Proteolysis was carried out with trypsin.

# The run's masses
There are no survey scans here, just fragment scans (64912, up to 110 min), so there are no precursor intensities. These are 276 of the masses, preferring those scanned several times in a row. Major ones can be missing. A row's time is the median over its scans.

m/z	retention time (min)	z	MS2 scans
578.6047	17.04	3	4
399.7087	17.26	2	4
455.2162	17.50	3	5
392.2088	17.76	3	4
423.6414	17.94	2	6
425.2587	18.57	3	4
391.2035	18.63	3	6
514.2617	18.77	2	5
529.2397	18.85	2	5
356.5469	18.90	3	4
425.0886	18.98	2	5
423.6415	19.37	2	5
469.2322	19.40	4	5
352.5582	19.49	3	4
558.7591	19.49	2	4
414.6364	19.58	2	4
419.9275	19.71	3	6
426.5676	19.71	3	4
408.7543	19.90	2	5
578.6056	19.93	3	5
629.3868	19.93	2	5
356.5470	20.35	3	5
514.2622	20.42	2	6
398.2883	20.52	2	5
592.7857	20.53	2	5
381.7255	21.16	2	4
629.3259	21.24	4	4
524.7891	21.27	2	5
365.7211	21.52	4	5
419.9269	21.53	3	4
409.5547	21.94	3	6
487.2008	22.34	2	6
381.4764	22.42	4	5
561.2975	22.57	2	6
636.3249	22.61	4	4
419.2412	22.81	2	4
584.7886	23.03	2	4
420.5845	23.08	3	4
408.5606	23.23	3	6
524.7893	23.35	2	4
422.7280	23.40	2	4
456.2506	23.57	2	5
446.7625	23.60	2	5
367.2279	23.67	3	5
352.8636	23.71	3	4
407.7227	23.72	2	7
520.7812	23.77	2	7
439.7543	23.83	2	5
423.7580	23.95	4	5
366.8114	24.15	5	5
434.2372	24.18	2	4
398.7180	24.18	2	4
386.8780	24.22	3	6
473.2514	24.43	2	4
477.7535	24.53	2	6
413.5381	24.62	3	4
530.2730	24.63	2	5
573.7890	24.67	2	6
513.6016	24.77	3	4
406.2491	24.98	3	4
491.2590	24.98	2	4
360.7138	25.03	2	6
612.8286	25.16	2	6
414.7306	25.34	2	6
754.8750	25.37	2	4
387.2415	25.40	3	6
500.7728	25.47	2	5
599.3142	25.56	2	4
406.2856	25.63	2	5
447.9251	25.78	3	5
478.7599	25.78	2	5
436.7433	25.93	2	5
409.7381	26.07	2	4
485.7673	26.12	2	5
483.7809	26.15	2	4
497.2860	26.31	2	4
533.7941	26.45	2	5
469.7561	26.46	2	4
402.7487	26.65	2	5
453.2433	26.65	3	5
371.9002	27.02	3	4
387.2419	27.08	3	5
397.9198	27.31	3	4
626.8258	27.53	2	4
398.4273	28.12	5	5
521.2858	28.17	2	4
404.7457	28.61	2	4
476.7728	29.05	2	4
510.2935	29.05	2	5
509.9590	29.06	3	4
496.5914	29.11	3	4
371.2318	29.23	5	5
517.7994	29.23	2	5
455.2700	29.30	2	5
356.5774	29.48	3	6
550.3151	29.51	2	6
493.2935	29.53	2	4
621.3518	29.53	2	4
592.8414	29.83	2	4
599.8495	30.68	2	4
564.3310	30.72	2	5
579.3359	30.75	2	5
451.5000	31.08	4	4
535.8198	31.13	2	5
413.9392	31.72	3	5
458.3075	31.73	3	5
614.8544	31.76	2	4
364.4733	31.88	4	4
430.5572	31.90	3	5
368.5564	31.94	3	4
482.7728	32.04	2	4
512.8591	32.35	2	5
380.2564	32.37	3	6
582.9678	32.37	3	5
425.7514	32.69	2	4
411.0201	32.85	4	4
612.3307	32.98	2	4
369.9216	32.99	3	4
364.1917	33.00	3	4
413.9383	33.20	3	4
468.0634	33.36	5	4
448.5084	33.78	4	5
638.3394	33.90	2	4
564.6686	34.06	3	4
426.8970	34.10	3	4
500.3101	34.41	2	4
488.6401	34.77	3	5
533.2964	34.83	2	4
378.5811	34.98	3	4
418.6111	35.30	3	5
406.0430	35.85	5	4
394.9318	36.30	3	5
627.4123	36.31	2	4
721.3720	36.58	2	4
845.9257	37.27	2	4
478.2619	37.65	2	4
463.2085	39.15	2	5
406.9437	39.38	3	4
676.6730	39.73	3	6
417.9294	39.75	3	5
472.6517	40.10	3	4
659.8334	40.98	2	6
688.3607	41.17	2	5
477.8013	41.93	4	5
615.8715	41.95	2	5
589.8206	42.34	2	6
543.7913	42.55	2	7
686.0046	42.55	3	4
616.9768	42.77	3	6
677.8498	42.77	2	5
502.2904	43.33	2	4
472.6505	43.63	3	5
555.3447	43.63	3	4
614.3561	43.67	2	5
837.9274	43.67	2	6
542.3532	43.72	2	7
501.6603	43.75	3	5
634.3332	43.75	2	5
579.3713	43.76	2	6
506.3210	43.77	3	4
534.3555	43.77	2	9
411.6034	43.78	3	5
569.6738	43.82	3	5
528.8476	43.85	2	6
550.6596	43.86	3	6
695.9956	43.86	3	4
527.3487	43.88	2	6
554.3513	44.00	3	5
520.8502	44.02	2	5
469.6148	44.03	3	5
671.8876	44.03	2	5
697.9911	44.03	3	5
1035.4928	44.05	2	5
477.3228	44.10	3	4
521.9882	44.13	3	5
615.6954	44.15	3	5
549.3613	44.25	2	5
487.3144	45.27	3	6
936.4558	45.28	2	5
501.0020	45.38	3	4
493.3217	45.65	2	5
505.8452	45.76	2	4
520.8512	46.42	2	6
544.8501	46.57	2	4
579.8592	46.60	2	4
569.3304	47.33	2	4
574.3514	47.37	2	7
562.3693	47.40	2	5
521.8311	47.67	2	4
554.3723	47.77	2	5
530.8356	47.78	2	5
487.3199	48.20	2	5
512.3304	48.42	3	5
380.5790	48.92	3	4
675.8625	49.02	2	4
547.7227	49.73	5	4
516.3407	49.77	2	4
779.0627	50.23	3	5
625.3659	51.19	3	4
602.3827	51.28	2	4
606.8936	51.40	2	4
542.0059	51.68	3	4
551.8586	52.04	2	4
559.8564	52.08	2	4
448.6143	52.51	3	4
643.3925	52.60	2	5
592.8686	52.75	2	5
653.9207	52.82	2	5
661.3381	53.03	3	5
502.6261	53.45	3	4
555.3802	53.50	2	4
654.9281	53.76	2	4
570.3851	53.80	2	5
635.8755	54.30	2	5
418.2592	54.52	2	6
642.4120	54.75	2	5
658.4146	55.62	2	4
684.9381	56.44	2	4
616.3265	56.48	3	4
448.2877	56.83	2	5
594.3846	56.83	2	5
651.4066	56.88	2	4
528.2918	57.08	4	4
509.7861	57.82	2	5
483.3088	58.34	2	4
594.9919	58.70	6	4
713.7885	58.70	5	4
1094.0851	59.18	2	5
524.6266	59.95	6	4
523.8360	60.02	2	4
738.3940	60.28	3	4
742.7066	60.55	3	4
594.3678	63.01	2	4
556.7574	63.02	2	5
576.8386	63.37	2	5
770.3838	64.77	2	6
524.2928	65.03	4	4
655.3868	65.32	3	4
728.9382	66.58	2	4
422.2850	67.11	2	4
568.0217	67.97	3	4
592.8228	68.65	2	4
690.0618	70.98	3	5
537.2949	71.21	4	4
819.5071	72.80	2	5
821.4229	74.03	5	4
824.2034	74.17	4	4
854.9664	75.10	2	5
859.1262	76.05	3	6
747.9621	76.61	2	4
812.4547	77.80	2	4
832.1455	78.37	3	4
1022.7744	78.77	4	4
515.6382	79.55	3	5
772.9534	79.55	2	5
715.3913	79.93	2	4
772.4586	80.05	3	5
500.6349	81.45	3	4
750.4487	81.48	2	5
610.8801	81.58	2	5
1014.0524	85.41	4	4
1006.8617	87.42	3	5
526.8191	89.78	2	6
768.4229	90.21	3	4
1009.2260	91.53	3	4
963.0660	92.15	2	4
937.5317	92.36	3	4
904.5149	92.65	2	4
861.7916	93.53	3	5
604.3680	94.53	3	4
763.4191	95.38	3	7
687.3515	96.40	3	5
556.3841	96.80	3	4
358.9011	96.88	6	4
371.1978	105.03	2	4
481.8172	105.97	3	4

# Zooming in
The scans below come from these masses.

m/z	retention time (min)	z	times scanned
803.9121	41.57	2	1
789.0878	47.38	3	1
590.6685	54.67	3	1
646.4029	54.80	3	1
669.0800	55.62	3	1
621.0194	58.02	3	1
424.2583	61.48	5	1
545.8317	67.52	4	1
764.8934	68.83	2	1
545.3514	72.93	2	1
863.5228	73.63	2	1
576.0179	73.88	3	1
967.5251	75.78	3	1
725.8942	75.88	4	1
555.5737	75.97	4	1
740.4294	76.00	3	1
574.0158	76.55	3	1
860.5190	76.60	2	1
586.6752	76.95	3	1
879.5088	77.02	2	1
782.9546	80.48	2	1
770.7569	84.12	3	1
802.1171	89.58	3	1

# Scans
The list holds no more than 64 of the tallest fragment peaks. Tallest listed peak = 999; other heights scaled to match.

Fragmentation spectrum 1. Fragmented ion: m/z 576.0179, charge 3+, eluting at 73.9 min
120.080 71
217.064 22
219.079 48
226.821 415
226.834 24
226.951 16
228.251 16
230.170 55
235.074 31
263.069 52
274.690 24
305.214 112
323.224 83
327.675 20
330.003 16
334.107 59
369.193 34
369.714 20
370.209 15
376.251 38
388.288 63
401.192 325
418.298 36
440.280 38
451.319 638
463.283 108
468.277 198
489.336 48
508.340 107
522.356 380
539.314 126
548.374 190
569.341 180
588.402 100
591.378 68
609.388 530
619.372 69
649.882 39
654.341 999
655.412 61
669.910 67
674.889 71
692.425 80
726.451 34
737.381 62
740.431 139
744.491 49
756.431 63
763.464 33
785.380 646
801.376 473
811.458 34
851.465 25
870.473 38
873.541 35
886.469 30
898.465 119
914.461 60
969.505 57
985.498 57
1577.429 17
Peak assignments: y1 (451.319); y2 (508.340); y3 (655.412); b1 (376.251); b2 (489.336); b3 (588.402); b5 (744.491); b6 (873.541); immonium F (120.080); tag ion (305.214)
First choice: [+304.2071]-ALVVGEPTFGK[+304.2071] (90%)
Another precursor seems to contribute: [+304.2071]-YADM[+15.9949]LAMSAK[+304.2071], charge 3, m/z 575.64; its peaks: y2 (522.356); b2 (539.314); y3 (609.388); b3 (654.341); y4 (740.431); b4 (801.376); b5 (914.461); b6 (985.498)

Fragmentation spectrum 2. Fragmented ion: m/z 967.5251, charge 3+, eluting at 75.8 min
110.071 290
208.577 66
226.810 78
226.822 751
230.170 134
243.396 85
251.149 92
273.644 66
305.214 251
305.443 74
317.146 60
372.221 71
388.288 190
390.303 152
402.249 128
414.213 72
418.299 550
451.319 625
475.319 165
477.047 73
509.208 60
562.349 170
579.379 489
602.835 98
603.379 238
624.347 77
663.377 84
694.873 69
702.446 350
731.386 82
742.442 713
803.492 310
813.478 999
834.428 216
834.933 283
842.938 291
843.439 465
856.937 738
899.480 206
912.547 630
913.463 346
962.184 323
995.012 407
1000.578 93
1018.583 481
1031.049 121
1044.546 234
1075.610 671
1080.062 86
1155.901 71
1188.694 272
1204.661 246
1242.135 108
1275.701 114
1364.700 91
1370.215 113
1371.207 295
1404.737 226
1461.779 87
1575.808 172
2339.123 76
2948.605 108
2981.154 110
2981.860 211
Peak assignments: y1 (451.319); y2 (579.379); y3 (742.442); y4 (813.478); y5 (912.547); y6 (1075.610); y7 (1188.694); y8(2+) (663.377); y19(2+) (1242.135); b1 (418.299); b2 (475.319); b3 (603.379); b4 (702.446); b5 (803.492); b7 (1018.583); b8 (1204.661); b9 (1275.701); b10 (1404.737); b12 (1575.808); b13(2+) (856.937); b15(2+) (995.012); b16(2+) (1044.546); b17(2+) (1080.062); y2-NH3 (562.349); b7-H2O (1000.578); a1 (390.303); internal HL (251.149); internal TSQ (317.146); internal HLY (414.213); immonium H (110.071); tag ion (305.214)
First choice: [+304.2071]-IGQVTSQWAEGNHLYVAYQK[+304.2071] (99%)

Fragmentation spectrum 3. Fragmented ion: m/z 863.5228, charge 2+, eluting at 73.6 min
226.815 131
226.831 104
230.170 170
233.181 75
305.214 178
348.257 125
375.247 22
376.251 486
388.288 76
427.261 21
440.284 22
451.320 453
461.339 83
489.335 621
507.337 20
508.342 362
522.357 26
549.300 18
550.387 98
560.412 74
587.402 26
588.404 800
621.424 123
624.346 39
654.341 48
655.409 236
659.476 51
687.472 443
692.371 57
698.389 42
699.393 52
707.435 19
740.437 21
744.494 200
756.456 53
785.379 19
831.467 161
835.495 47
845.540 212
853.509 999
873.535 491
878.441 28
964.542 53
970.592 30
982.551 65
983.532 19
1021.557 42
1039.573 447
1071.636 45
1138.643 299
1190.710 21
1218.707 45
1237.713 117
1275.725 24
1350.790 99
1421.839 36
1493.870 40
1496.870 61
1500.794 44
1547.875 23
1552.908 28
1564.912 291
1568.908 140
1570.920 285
Same neutral mass as scan 1, at another charge and at about the same time. Recurring here: that scan's b1, b2, b3, b5, b6, y1, y2 and y3.
Peak assignments: y1 (451.320); y2 (508.342); y3 (655.409); y4 (756.456); y5 (853.509); y5(2+) (427.261); y6 (982.551); y7 (1039.573); y8 (1138.643); y9 (1237.713); y10 (1350.790); b1 (376.251); b2 (489.335); b3 (588.404); b4 (687.472); b5 (744.494); b6 (873.535); b7 (970.592); b8 (1071.636); b9 (1218.707); b10 (1275.725); y5-H2O (835.495); y6-H2O (964.542); y7-H2O (1021.557); a1 (348.257); a2 (461.339); a3 (560.412); a4 (659.476); a6 (845.540); a9 (1190.710); tag ion (305.214)
First choice: [+304.2071]-ALVVGEPTFGK[+304.2071] (99%)

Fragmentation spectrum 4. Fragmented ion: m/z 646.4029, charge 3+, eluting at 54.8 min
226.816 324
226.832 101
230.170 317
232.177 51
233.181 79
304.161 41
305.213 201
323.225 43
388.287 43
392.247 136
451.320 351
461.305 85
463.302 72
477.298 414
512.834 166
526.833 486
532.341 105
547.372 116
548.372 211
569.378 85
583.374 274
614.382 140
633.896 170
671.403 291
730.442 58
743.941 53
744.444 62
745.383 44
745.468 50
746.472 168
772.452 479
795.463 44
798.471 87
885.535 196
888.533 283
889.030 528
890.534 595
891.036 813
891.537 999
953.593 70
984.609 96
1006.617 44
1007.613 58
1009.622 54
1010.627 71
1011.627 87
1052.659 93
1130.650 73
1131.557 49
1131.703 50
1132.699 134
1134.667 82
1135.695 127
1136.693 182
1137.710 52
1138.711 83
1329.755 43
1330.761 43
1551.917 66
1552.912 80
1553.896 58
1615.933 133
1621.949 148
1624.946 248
Peak assignments: y1 (451.320); y2 (614.382); y3 (671.403); y4 (772.452); y5 (885.535); y6 (984.609); b1 (392.247); b3 (953.593); b3(2+) (477.298); b4 (1052.659); b4(2+) (526.833); b5(2+) (583.374); b6(2+) (633.896); b8(2+) (743.941); tag ion (305.213); b8(2+) iso1 (744.444)
First choice: [+304.2071]-SK[+304.2071]EVITGYK[+304.2071] (99%)

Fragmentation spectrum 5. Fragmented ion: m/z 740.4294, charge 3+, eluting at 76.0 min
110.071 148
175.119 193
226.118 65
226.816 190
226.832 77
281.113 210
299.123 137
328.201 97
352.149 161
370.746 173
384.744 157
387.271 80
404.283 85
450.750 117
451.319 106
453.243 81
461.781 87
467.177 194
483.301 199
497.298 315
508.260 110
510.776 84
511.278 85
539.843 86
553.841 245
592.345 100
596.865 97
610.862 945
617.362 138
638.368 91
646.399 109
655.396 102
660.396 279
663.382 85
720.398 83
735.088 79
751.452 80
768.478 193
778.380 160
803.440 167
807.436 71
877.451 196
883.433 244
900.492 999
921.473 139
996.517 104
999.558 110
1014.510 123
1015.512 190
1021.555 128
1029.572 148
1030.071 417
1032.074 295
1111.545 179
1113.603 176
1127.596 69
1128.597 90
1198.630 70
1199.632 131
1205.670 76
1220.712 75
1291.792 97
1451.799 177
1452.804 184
Peak assignments: y1 (175.119); y3 (387.271); y5 (617.362); y6 (803.440); y7 (900.492); y7(2+) (450.750); y8 (999.558); y9 (1113.603); y13 (1451.799); b3 (655.396); b3(2+) (328.201); b4 (768.478); b4(2+) (384.744); b6(2+) (461.781); b7(2+) (497.298); b8(2+) (553.841); b9 (1220.712); b9(2+) (610.862); b10(2+) (660.396); b3-NH3 (638.368); b4-NH3 (751.452); internal PGA (226.118); internal PGALN (453.243); immonium H (110.071); y13 iso1 (1452.804)
First choice: [+304.2071]-RGHIPGALNVPWTELVR (99%)
Another precursor seems to contribute: [+304.2071]-VGMAGSNVALHVNNLFDR, charge 3, m/z 740.06; its peaks: b3 (592.345); b4 (663.382); b5 (720.398); y6 (778.380); b6 (807.436); y7 (877.451); b7 (921.473); y8 (1014.510); y9 (1127.596); y10 (1198.630)

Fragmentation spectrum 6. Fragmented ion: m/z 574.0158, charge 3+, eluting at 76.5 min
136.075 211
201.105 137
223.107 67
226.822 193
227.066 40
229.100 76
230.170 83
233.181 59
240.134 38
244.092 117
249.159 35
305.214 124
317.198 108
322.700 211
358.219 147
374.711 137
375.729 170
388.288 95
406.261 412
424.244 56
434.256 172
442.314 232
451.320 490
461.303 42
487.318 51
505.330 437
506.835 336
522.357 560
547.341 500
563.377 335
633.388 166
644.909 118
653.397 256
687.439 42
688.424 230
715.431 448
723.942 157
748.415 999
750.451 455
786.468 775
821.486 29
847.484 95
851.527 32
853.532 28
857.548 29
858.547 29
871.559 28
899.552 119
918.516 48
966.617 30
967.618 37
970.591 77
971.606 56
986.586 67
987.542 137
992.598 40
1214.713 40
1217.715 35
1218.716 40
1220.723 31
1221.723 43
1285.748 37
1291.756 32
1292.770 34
Peak assignments: y1 (451.320); y2 (522.357); y3 (653.397); y4 (750.451); y4(2+) (375.729); y5 (821.486); b1 (434.256); b2 (547.341); b4 (715.431); b5 (786.468); b6 (899.552); b7 (970.591); y2-NH3 (505.330); a1 (406.261); a4 (687.439); a6 (871.559); internal PM-CO (201.105); internal PM (229.100); internal PAA (240.134); tag ion (305.214)
First choice: [+304.2071]-ELPAALAPMAK[+304.2071] (99%)
Another precursor seems to contribute: [+304.2071]-TVQDVASYLEK[+304.2071]K[+304.2071], charge 4, m/z 574.09; its peaks: b3 (633.388); b4 (748.415); b5 (847.484); b6 (918.516)

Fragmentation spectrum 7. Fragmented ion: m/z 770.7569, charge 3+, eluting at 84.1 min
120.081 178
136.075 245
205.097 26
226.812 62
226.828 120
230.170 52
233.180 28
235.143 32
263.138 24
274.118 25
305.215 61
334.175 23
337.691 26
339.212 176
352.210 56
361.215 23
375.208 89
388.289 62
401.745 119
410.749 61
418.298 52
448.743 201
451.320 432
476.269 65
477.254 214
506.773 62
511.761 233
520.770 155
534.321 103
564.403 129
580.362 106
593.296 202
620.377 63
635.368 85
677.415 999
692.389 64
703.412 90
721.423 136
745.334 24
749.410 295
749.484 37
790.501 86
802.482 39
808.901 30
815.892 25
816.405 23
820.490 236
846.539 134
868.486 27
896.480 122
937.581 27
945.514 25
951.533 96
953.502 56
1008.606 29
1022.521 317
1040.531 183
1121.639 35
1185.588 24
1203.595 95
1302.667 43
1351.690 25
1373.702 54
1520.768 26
Peak assignments: y1 (451.320); y2 (580.362); y3 (677.415); y3(2+) (339.212); y4 (790.501); y6 (1008.606); b3 (534.321); b4 (635.368); b5 (692.389); b6 (749.410); b7 (896.480); b8 (953.502); b9 (1040.531); b10 (1203.595); b11 (1302.667); b12 (1373.702); b13 (1520.768); b9-H2O (1022.521); b10-H2O (1185.588); a7 (868.486); internal GF (205.097); internal YV-CO (235.143); internal YV (263.138); internal YVA (334.175); immonium F (120.081); immonium Y (136.075); tag ion (305.215)
First choice: [+304.2071]-TGATGGFGSYVAFIPEK[+304.2071] (99%)

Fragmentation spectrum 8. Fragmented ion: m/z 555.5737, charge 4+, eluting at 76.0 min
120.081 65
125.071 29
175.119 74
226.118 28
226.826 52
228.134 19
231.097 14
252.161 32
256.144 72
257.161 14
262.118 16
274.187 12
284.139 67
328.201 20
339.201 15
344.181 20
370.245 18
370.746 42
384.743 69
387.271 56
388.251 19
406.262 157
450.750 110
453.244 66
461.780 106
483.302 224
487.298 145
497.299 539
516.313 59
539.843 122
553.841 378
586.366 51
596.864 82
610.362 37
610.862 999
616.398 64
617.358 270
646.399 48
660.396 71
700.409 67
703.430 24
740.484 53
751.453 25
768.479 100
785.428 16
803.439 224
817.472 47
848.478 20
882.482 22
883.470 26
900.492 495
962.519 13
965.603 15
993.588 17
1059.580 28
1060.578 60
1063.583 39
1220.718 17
The same neutral mass as scan 5, in a different charge state and at about the same time. Recurring here: scan 5's b9(2+), b10(2+), y1, y3, y5, y6, y7 and y7(2+).
Peak assignments: y1 (175.119); y2 (274.187); y3 (387.271); y4 (516.313); y5 (617.358); y6 (803.439); y7 (900.492); y7(2+) (450.750); b3(2+) (328.201); b4 (768.479); b4(2+) (384.743); b6(2+) (461.780); b7 (993.588); b7(2+) (497.299); b8(2+) (553.841); b9 (1220.718); b9(2+) (610.862); b10(2+) (660.396); y2-NH3 (257.161); y3-NH3 (370.245); y6-H2O (785.428); y7-H2O (882.482); y7-NH3 (883.470); b4-NH3 (751.453); b11-NH3(2+) (700.409); a4 (740.484); internal PGA (226.118); internal LN (228.134); internal TE (231.097); internal PW-CO (256.144); internal PW (284.139); internal IPGA (339.201); internal TEL (344.181); internal PGALN (453.244)
First choice: [+304.2071]-RGHIPGALNVPWTELVR (99%)
Another precursor seems to contribute: [+304.2071]-TPLSNFNVGAIAR, charge 3, m/z 555.32; its peaks: y5 (487.298); y6 (586.366); b3 (616.398); b4 (703.430); b5 (817.472)

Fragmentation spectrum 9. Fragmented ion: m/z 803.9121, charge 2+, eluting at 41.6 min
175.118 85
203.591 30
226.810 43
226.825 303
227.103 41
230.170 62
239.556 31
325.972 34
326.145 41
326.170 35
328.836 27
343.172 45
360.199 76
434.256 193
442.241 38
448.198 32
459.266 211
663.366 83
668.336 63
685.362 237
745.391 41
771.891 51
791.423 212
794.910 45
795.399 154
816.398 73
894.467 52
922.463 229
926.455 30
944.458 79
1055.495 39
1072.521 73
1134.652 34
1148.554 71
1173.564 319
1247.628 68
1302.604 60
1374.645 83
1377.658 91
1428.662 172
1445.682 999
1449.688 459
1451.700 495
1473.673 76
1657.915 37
Peak assignments: y1 (175.118); y3 (360.199); y4 (459.266); y6 (685.362); y7 (816.398); y8 (944.458); y9 (1072.521); y10 (1173.564); b1 (434.256); b3 (663.366); b4 (791.423); b5 (922.463); b7 (1148.554); b8 (1247.628); y3-NH3 (343.172); y4-NH3 (442.241); y6-NH3 (668.336); y8-H2O (926.455); y9-NH3 (1055.495); a5 (894.467); p-H2O(2+) (794.910); p-NH3(2+) (795.399); internal PE (227.103); internal PEV (326.170)
First choice: [+304.2071]-ETQQMPEVGQR (99%)

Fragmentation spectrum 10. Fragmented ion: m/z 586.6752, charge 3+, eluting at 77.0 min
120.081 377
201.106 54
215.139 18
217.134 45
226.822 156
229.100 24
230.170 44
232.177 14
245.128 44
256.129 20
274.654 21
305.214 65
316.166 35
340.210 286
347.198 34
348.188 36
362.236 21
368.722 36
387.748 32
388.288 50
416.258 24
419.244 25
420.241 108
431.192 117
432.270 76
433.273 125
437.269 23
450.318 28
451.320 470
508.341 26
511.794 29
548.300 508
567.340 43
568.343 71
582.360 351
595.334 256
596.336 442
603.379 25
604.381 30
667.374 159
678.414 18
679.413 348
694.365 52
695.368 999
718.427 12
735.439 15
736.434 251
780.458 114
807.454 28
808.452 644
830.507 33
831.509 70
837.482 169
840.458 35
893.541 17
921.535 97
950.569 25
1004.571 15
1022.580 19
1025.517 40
Peak assignments: y1 (451.320); y2 (582.360); y3 (679.413); y3(2+) (340.210); y4 (736.434); y4(2+) (368.722); y5 (837.482); y5(2+) (419.244); y6 (950.569); b1 (420.241); b2 (548.300); b3 (695.368); b4 (808.452); b5 (921.535); b6 (1022.580); y4-H2O (718.427); b6-H2O (1004.571); a3 (667.374); a4 (780.458); a5 (893.541); internal PM-CO (201.106); internal IT (215.139); internal PM (229.100); internal TGP (256.129); immonium F (120.081); tag ion (305.214)
First choice: [+304.2071]-DQFLITGPMK[+304.2071] (99%)

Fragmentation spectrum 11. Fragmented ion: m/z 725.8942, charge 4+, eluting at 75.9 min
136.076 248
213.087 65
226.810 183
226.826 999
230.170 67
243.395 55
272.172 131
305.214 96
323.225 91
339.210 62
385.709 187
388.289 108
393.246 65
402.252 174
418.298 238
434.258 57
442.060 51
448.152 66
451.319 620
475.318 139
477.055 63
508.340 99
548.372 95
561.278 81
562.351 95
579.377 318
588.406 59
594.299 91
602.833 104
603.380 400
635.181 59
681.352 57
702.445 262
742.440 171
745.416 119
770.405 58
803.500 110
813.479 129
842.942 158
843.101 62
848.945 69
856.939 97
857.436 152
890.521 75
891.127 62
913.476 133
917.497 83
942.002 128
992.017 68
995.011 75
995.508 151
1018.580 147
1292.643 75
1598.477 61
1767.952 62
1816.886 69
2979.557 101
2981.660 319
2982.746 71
The same neutral mass as scan 2, at another charge and at about the same time. Shared peaks include scan 2's b5, b7, b13(2+), b15(2+), y1, y2, y3 and y4.
Peak assignments: y1 (451.319); y2 (579.377); y3 (742.440); y4 (813.479); y12(2+) (848.945); y13(2+) (942.002); b1 (418.298); b2 (475.318); b3 (603.380); b4 (702.445); b5 (803.500); b6 (890.521); b7 (1018.580); b13(2+) (856.939); b14(2+) (913.476); b15(2+) (995.011); y2-NH3 (562.351); immonium Y (136.076); tag ion (305.214); b13(2+) iso1 (857.436); b15(2+) iso1 (995.508)
First choice: [+304.2071]-IGQVTSQWAEGNHLYVAYQK[+304.2071] (99%)

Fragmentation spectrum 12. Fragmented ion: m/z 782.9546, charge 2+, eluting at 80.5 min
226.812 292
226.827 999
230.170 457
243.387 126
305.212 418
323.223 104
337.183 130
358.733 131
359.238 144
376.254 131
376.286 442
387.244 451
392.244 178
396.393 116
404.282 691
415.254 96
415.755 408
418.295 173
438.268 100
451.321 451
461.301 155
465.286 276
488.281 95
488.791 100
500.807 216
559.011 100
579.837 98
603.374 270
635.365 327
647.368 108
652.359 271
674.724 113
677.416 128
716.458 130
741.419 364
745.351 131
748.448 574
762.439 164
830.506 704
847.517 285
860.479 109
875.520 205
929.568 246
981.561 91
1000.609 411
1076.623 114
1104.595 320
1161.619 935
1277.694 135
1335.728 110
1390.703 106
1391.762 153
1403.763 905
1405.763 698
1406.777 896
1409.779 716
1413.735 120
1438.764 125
Peak assignments: y3 (359.238); y4 (488.281); y8 (860.479); y10 (1104.595); y11 (1161.619); b1 (404.282); b2 (461.301); b5 (762.439); b6 (875.520); b10 (1277.694); y6-NH3(2+) (337.183); a1 (376.286); tag ion (305.212)
First choice: [+304.2071]-VGPFGLTTEALR (99%)

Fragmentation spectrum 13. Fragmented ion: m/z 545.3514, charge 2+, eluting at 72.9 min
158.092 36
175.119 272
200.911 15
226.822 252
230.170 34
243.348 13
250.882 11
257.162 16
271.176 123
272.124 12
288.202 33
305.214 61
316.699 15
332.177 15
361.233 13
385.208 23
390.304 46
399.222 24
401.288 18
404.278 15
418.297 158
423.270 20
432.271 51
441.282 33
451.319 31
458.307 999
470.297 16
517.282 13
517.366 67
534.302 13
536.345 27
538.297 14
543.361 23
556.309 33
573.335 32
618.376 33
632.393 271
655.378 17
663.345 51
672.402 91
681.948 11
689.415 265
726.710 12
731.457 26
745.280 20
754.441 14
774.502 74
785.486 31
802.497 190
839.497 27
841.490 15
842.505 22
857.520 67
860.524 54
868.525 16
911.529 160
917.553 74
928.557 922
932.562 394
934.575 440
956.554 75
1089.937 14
Peak assignments: y1 (175.119); y2 (288.202); y3 (401.288); y4 (458.307); y5 (573.335); y6 (672.402); b1 (418.297); b2 (517.366); b3 (632.393); b4 (689.415); b5 (802.497); y1-NH3 (158.092); y2-NH3 (271.176); y4-NH3 (441.282); y5-NH3 (556.309); y6-NH3 (655.378); a1 (390.304); a5 (774.502); p-H2O(2+) (536.345); internal VDG (272.124); internal VDGL (385.208); internal DGLL (399.222); tag ion (305.214)
First choice: [+304.2071]-IVDGLLR (99%)

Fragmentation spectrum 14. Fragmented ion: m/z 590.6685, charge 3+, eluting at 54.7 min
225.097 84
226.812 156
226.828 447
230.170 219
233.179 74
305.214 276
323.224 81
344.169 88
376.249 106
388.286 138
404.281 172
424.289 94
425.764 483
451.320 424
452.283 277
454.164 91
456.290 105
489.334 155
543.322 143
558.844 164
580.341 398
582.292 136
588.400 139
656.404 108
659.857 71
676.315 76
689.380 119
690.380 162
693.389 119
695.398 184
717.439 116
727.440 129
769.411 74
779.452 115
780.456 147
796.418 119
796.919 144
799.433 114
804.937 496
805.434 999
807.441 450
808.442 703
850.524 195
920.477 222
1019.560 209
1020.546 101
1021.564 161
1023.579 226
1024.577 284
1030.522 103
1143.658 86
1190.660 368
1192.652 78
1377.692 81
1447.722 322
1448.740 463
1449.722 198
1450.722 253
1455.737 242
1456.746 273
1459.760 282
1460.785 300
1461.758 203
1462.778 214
Peak assignments: y4 (850.524); y4(2+) (425.764); y7 (1190.660); y8(2+) (659.857); b1 (452.283); b2 (580.341); b5 (920.477); y2-NH3 (344.169); a1 (424.289); tag ion (305.214)
First choice: [+304.2071]-FQPQDGK[+304.2071]WR (90%)

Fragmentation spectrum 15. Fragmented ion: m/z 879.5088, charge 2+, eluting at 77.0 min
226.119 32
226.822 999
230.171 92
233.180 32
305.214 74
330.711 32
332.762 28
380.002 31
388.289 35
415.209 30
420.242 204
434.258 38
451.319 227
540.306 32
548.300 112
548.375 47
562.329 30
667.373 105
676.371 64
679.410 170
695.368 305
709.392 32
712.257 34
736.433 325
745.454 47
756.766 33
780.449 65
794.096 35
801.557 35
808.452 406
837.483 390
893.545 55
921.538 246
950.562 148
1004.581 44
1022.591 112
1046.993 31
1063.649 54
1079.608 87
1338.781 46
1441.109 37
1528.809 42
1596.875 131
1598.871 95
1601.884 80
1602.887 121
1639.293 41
The same neutral mass as scan 10, in a different charge state and at about the same time. The peaks in common include that scan's b4, b5, b6, y1, y3, y4, y5 and y6.
Peak assignments: y1 (451.319); y3 (679.410); y4 (736.433); y5 (837.483); y6 (950.562); y7 (1063.649); y9 (1338.781); b1 (420.242); b2 (548.300); b3 (695.368); b4 (808.452); b5 (921.538); b6 (1022.591); b7 (1079.608); b6-H2O (1004.581); a3 (667.373); a5 (893.545); tag ion (305.214)
First choice: [+304.2071]-DQFLITGPMK[+304.2071] (99%)

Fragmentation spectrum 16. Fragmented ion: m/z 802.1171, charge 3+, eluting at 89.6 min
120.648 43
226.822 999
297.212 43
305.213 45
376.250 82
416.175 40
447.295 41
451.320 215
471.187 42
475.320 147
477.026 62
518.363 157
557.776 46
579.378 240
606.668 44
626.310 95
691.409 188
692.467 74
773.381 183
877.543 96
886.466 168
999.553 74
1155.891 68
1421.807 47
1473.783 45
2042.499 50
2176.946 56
Peak assignments: y1 (451.320); y2 (579.378); y3 (692.467); y5 (877.543); b1 (376.250); b2 (475.320); b3 (626.310); b4 (773.381); b5 (886.466); b6 (999.553); internal DAQT (416.175); tag ion (305.213)
First choice: [+304.2071]-AVC[+47.9847]FLLIDAQTGQIQK[+304.2071] (90%)

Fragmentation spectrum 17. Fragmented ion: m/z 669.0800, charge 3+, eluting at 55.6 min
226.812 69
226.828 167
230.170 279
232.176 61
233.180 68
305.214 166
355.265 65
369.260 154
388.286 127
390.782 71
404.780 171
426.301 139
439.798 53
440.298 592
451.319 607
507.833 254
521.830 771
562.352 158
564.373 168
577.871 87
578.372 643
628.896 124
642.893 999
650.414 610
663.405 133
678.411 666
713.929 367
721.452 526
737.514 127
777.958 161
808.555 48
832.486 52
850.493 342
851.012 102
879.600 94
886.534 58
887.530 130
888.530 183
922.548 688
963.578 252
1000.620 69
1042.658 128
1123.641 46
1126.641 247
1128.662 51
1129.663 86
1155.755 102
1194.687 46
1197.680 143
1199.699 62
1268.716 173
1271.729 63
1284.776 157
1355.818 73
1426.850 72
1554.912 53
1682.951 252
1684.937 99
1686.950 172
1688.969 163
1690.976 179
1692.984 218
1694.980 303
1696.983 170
Peak assignments: y1 (451.319); y3 (650.414); y4 (721.452); y5 (850.493); y6 (963.578); y7 (1126.641); y8 (1197.680); y9 (1268.716); b1 (737.514); b1(2+) (369.260); b2 (808.555); b2(2+) (404.780); b3(2+) (440.298); b4 (1042.658); b4(2+) (521.830); b5(2+) (578.372); b6 (1284.776); b6(2+) (642.893); b7 (1355.818); b7(2+) (678.411); b8 (1426.850); b8(2+) (713.929); b9 (1554.912); b9(2+) (777.958); y2-NH3 (562.352); y5-H2O (832.486); p-NH3(3+) (663.405); tag ion (305.214)
First choice: [+304.2071]-K[+304.2071]AAYLEAAQK[+304.2071] (99%)

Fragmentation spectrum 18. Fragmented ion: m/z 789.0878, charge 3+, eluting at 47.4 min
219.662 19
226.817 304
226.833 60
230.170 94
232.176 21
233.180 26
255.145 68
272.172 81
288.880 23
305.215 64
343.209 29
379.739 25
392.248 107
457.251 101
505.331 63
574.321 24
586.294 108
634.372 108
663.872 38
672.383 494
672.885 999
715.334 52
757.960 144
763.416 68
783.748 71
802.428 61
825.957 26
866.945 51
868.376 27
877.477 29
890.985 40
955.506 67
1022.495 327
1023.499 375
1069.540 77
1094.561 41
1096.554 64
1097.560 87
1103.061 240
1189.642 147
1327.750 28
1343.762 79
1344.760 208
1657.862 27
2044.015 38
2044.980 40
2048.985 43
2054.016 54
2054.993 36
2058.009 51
Peak assignments: y2 (272.172); y3 (343.209); y4 (457.251); y5 (586.294); y6 (715.334); y7(2+) (574.321); y9 (1343.762); y9(2+) (672.383); b1 (392.248); b2 (505.331); b3 (634.372); b4 (763.416); b7 (1022.495); b10(2+) (825.957); y2-NH3 (255.145); y9-NH3(2+) (663.872); tag ion (305.215); b7 iso1 (1023.499)
First choice: [+304.2071]-SLEESGDPVK[+304.2071]EENAPR (99%)

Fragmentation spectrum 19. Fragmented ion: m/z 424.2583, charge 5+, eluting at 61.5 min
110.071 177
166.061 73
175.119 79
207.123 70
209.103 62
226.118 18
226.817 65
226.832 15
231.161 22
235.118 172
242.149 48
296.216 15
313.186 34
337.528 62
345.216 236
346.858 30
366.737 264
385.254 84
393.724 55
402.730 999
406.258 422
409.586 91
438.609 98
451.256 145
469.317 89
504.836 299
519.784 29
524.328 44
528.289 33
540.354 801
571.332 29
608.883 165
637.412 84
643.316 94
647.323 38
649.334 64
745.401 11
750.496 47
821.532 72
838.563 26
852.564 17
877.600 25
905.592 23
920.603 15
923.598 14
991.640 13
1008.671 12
Peak assignments: y1 (175.119); y3 (385.254); y7 (838.563); y8(2+) (469.317); y9 (1008.671); y9(2+) (504.836); y10(2+) (540.354); y11(2+) (608.883); y11(3+) (406.258); y12(3+) (438.609); b1(2+) (231.161); b3(2+) (345.216); b4(2+) (402.730); b5(2+) (451.256); b6(2+) (519.784); b6(3+) (346.858); y4-NH3 (524.328); y5-NH3 (637.412); y6-NH3 (750.496); y7-NH3 (821.532); y8-NH3 (920.603); y9-NH3 (991.640); b4-H2O(2+) (393.724); internal PH-CO (207.123); internal HA (209.103); internal PH (235.118); internal AAV (242.149); internal AAVA (313.186); immonium H (110.071)
First choice: [+304.2071]-RIDDPHAAVAILRPLR (99%)

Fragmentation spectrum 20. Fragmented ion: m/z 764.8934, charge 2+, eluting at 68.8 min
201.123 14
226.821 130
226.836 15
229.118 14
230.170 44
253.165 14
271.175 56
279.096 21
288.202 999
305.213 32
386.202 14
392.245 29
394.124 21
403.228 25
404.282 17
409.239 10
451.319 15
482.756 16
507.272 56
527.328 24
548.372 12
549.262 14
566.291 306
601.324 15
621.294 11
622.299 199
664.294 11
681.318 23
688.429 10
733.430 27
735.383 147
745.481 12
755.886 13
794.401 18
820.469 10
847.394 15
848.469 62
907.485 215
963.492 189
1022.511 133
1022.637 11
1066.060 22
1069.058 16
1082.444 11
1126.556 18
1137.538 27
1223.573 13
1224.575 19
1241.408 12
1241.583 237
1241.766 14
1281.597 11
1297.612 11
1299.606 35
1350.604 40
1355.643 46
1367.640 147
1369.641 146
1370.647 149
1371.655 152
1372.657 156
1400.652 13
Peak assignments: y2 (288.202); y3 (403.228); y4 (566.291); y5 (681.318); y6 (794.401); y7 (907.485); y8 (1022.511); y9 (1137.538); b1 (392.245); b2 (507.272); b3 (622.299); b4 (735.383); b5 (848.469); b6 (963.492); b7 (1126.556); b8 (1241.583); y2-NH3 (271.175); y3-NH3 (386.202); y4-NH3 (549.262); y5-NH3 (664.294); b8-H2O (1223.573); a5 (820.469); p-H2O(2+) (755.886); internal DL-CO (201.123); internal DL (229.118); internal DY (279.096); internal DYD (394.124); tag ion (305.213); b8-H2O iso1 (1224.575)
First choice: [+304.2071]-SDDLLDYDIR (99%)

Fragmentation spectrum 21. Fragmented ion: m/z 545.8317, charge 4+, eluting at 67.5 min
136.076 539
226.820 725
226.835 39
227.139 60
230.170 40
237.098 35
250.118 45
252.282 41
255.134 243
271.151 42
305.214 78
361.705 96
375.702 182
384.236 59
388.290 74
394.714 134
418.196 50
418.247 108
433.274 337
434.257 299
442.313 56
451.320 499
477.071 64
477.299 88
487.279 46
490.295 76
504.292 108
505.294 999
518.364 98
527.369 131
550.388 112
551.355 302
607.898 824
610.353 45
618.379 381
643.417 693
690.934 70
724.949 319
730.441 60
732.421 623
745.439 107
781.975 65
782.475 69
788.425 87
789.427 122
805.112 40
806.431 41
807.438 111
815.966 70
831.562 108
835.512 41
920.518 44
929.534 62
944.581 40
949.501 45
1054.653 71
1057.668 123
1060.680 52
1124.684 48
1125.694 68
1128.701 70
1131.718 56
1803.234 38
Peak assignments: y1 (451.320); y2 (550.388); y5 (831.562); y7(2+) (551.355); y8(2+) (607.898); y9(2+) (643.417); y10(2+) (724.949); y11(2+) (781.975); b1 (434.257); b2 (505.294); b3 (618.379); b4 (732.421); b12(2+) (815.966); b2-H2O (487.279); b6-NH3 (949.501); a2 (477.299); internal NR (271.151); internal INR (384.236); immonium Y (136.076); tag ion (305.214); y11(2+) iso1 (782.475)
First choice: [+304.2071]-EALNYAINRPALVK[+304.2071] (99%)

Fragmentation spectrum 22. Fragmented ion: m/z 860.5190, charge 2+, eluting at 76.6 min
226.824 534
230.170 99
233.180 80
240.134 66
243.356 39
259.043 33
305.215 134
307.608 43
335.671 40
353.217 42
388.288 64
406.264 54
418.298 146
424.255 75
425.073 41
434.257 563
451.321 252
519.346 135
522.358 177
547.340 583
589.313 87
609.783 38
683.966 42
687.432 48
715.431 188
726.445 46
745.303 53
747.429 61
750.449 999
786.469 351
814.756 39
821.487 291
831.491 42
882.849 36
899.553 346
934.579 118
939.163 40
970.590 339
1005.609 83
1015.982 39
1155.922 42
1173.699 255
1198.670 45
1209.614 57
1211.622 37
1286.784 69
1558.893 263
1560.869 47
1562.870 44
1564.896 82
The same neutral mass as scan 6, in a different charge state and at about the same time. The peaks in common include scan 6's b4, b5, b6, b7, y1, y2, y4 and y5.
Peak assignments: y1 (451.321); y2 (522.358); y4 (750.449); y5 (821.487); y6 (934.579); y7 (1005.609); y9 (1173.699); y10 (1286.784); b1 (434.257); b2 (547.340); b4 (715.431); b5 (786.469); b6 (899.553); b7 (970.590); a1 (406.264); a2 (519.346); a4 (687.432); internal PAA (240.134); internal LPAA (353.217); internal PAALA (424.255); tag ion (305.215)
First choice: [+304.2071]-ELPAALAPMAK[+304.2071] (99%)

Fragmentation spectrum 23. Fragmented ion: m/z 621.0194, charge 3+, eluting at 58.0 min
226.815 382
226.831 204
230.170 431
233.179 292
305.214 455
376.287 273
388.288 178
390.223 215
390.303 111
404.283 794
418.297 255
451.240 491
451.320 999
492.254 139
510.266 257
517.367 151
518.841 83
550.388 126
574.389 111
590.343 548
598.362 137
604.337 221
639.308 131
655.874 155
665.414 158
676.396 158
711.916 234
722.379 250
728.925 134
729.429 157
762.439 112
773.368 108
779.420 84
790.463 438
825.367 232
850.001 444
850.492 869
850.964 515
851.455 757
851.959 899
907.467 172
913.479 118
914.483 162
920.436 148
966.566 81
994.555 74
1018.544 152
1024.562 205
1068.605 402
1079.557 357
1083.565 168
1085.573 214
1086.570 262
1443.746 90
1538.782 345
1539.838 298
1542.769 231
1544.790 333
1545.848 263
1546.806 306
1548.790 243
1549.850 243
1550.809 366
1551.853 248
Peak assignments: y4 (510.266); y5 (639.308); y7 (825.367); y9 (1443.746); y9(2+) (722.379); b1 (418.297); b3(2+) (518.841); b6(2+) (676.396); b7(2+) (711.916); b8(2+) (762.439); y4-H2O (492.254); a1 (390.303); tag ion (305.214)
First choice: [+304.2071]-IWK[+304.2071]GEEATYR (90%)

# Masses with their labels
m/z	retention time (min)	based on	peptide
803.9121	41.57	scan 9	[+304.2071]-ETQQMPEVGQR
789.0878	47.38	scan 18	[+304.2071]-SLEESGDPVK[+304.2071]EENAPR
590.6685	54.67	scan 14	[+304.2071]-FQPQDGK[+304.2071]WR
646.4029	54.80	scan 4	[+304.2071]-SK[+304.2071]EVITGYK[+304.2071]
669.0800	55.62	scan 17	[+304.2071]-K[+304.2071]AAYLEAAQK[+304.2071]
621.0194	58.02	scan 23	[+304.2071]-IWK[+304.2071]GEEATYR
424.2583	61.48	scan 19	[+304.2071]-RIDDPHAAVAILRPLR
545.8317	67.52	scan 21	[+304.2071]-EALNYAINRPALVK[+304.2071]
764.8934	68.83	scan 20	[+304.2071]-SDDLLDYDIR
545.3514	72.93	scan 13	[+304.2071]-IVDGLLR
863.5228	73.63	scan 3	[+304.2071]-ALVVGEPTFGK[+304.2071]
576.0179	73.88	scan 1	[+304.2071]-ALVVGEPTFGK[+304.2071]
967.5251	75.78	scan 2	[+304.2071]-IGQVTSQWAEGNHLYVAYQK[+304.2071]
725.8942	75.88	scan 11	[+304.2071]-IGQVTSQWAEGNHLYVAYQK[+304.2071]
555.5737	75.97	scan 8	[+304.2071]-RGHIPGALNVPWTELVR
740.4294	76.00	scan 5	[+304.2071]-RGHIPGALNVPWTELVR
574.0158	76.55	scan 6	[+304.2071]-ELPAALAPMAK[+304.2071]
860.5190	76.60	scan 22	[+304.2071]-ELPAALAPMAK[+304.2071]
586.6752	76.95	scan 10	[+304.2071]-DQFLITGPMK[+304.2071]
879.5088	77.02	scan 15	[+304.2071]-DQFLITGPMK[+304.2071]
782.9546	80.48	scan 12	[+304.2071]-VGPFGLTTEALR
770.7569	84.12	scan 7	[+304.2071]-TGATGGFGSYVAFIPEK[+304.2071]
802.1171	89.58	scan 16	[+304.2071]-AVC[+47.9847]FLLIDAQTGQIQK[+304.2071]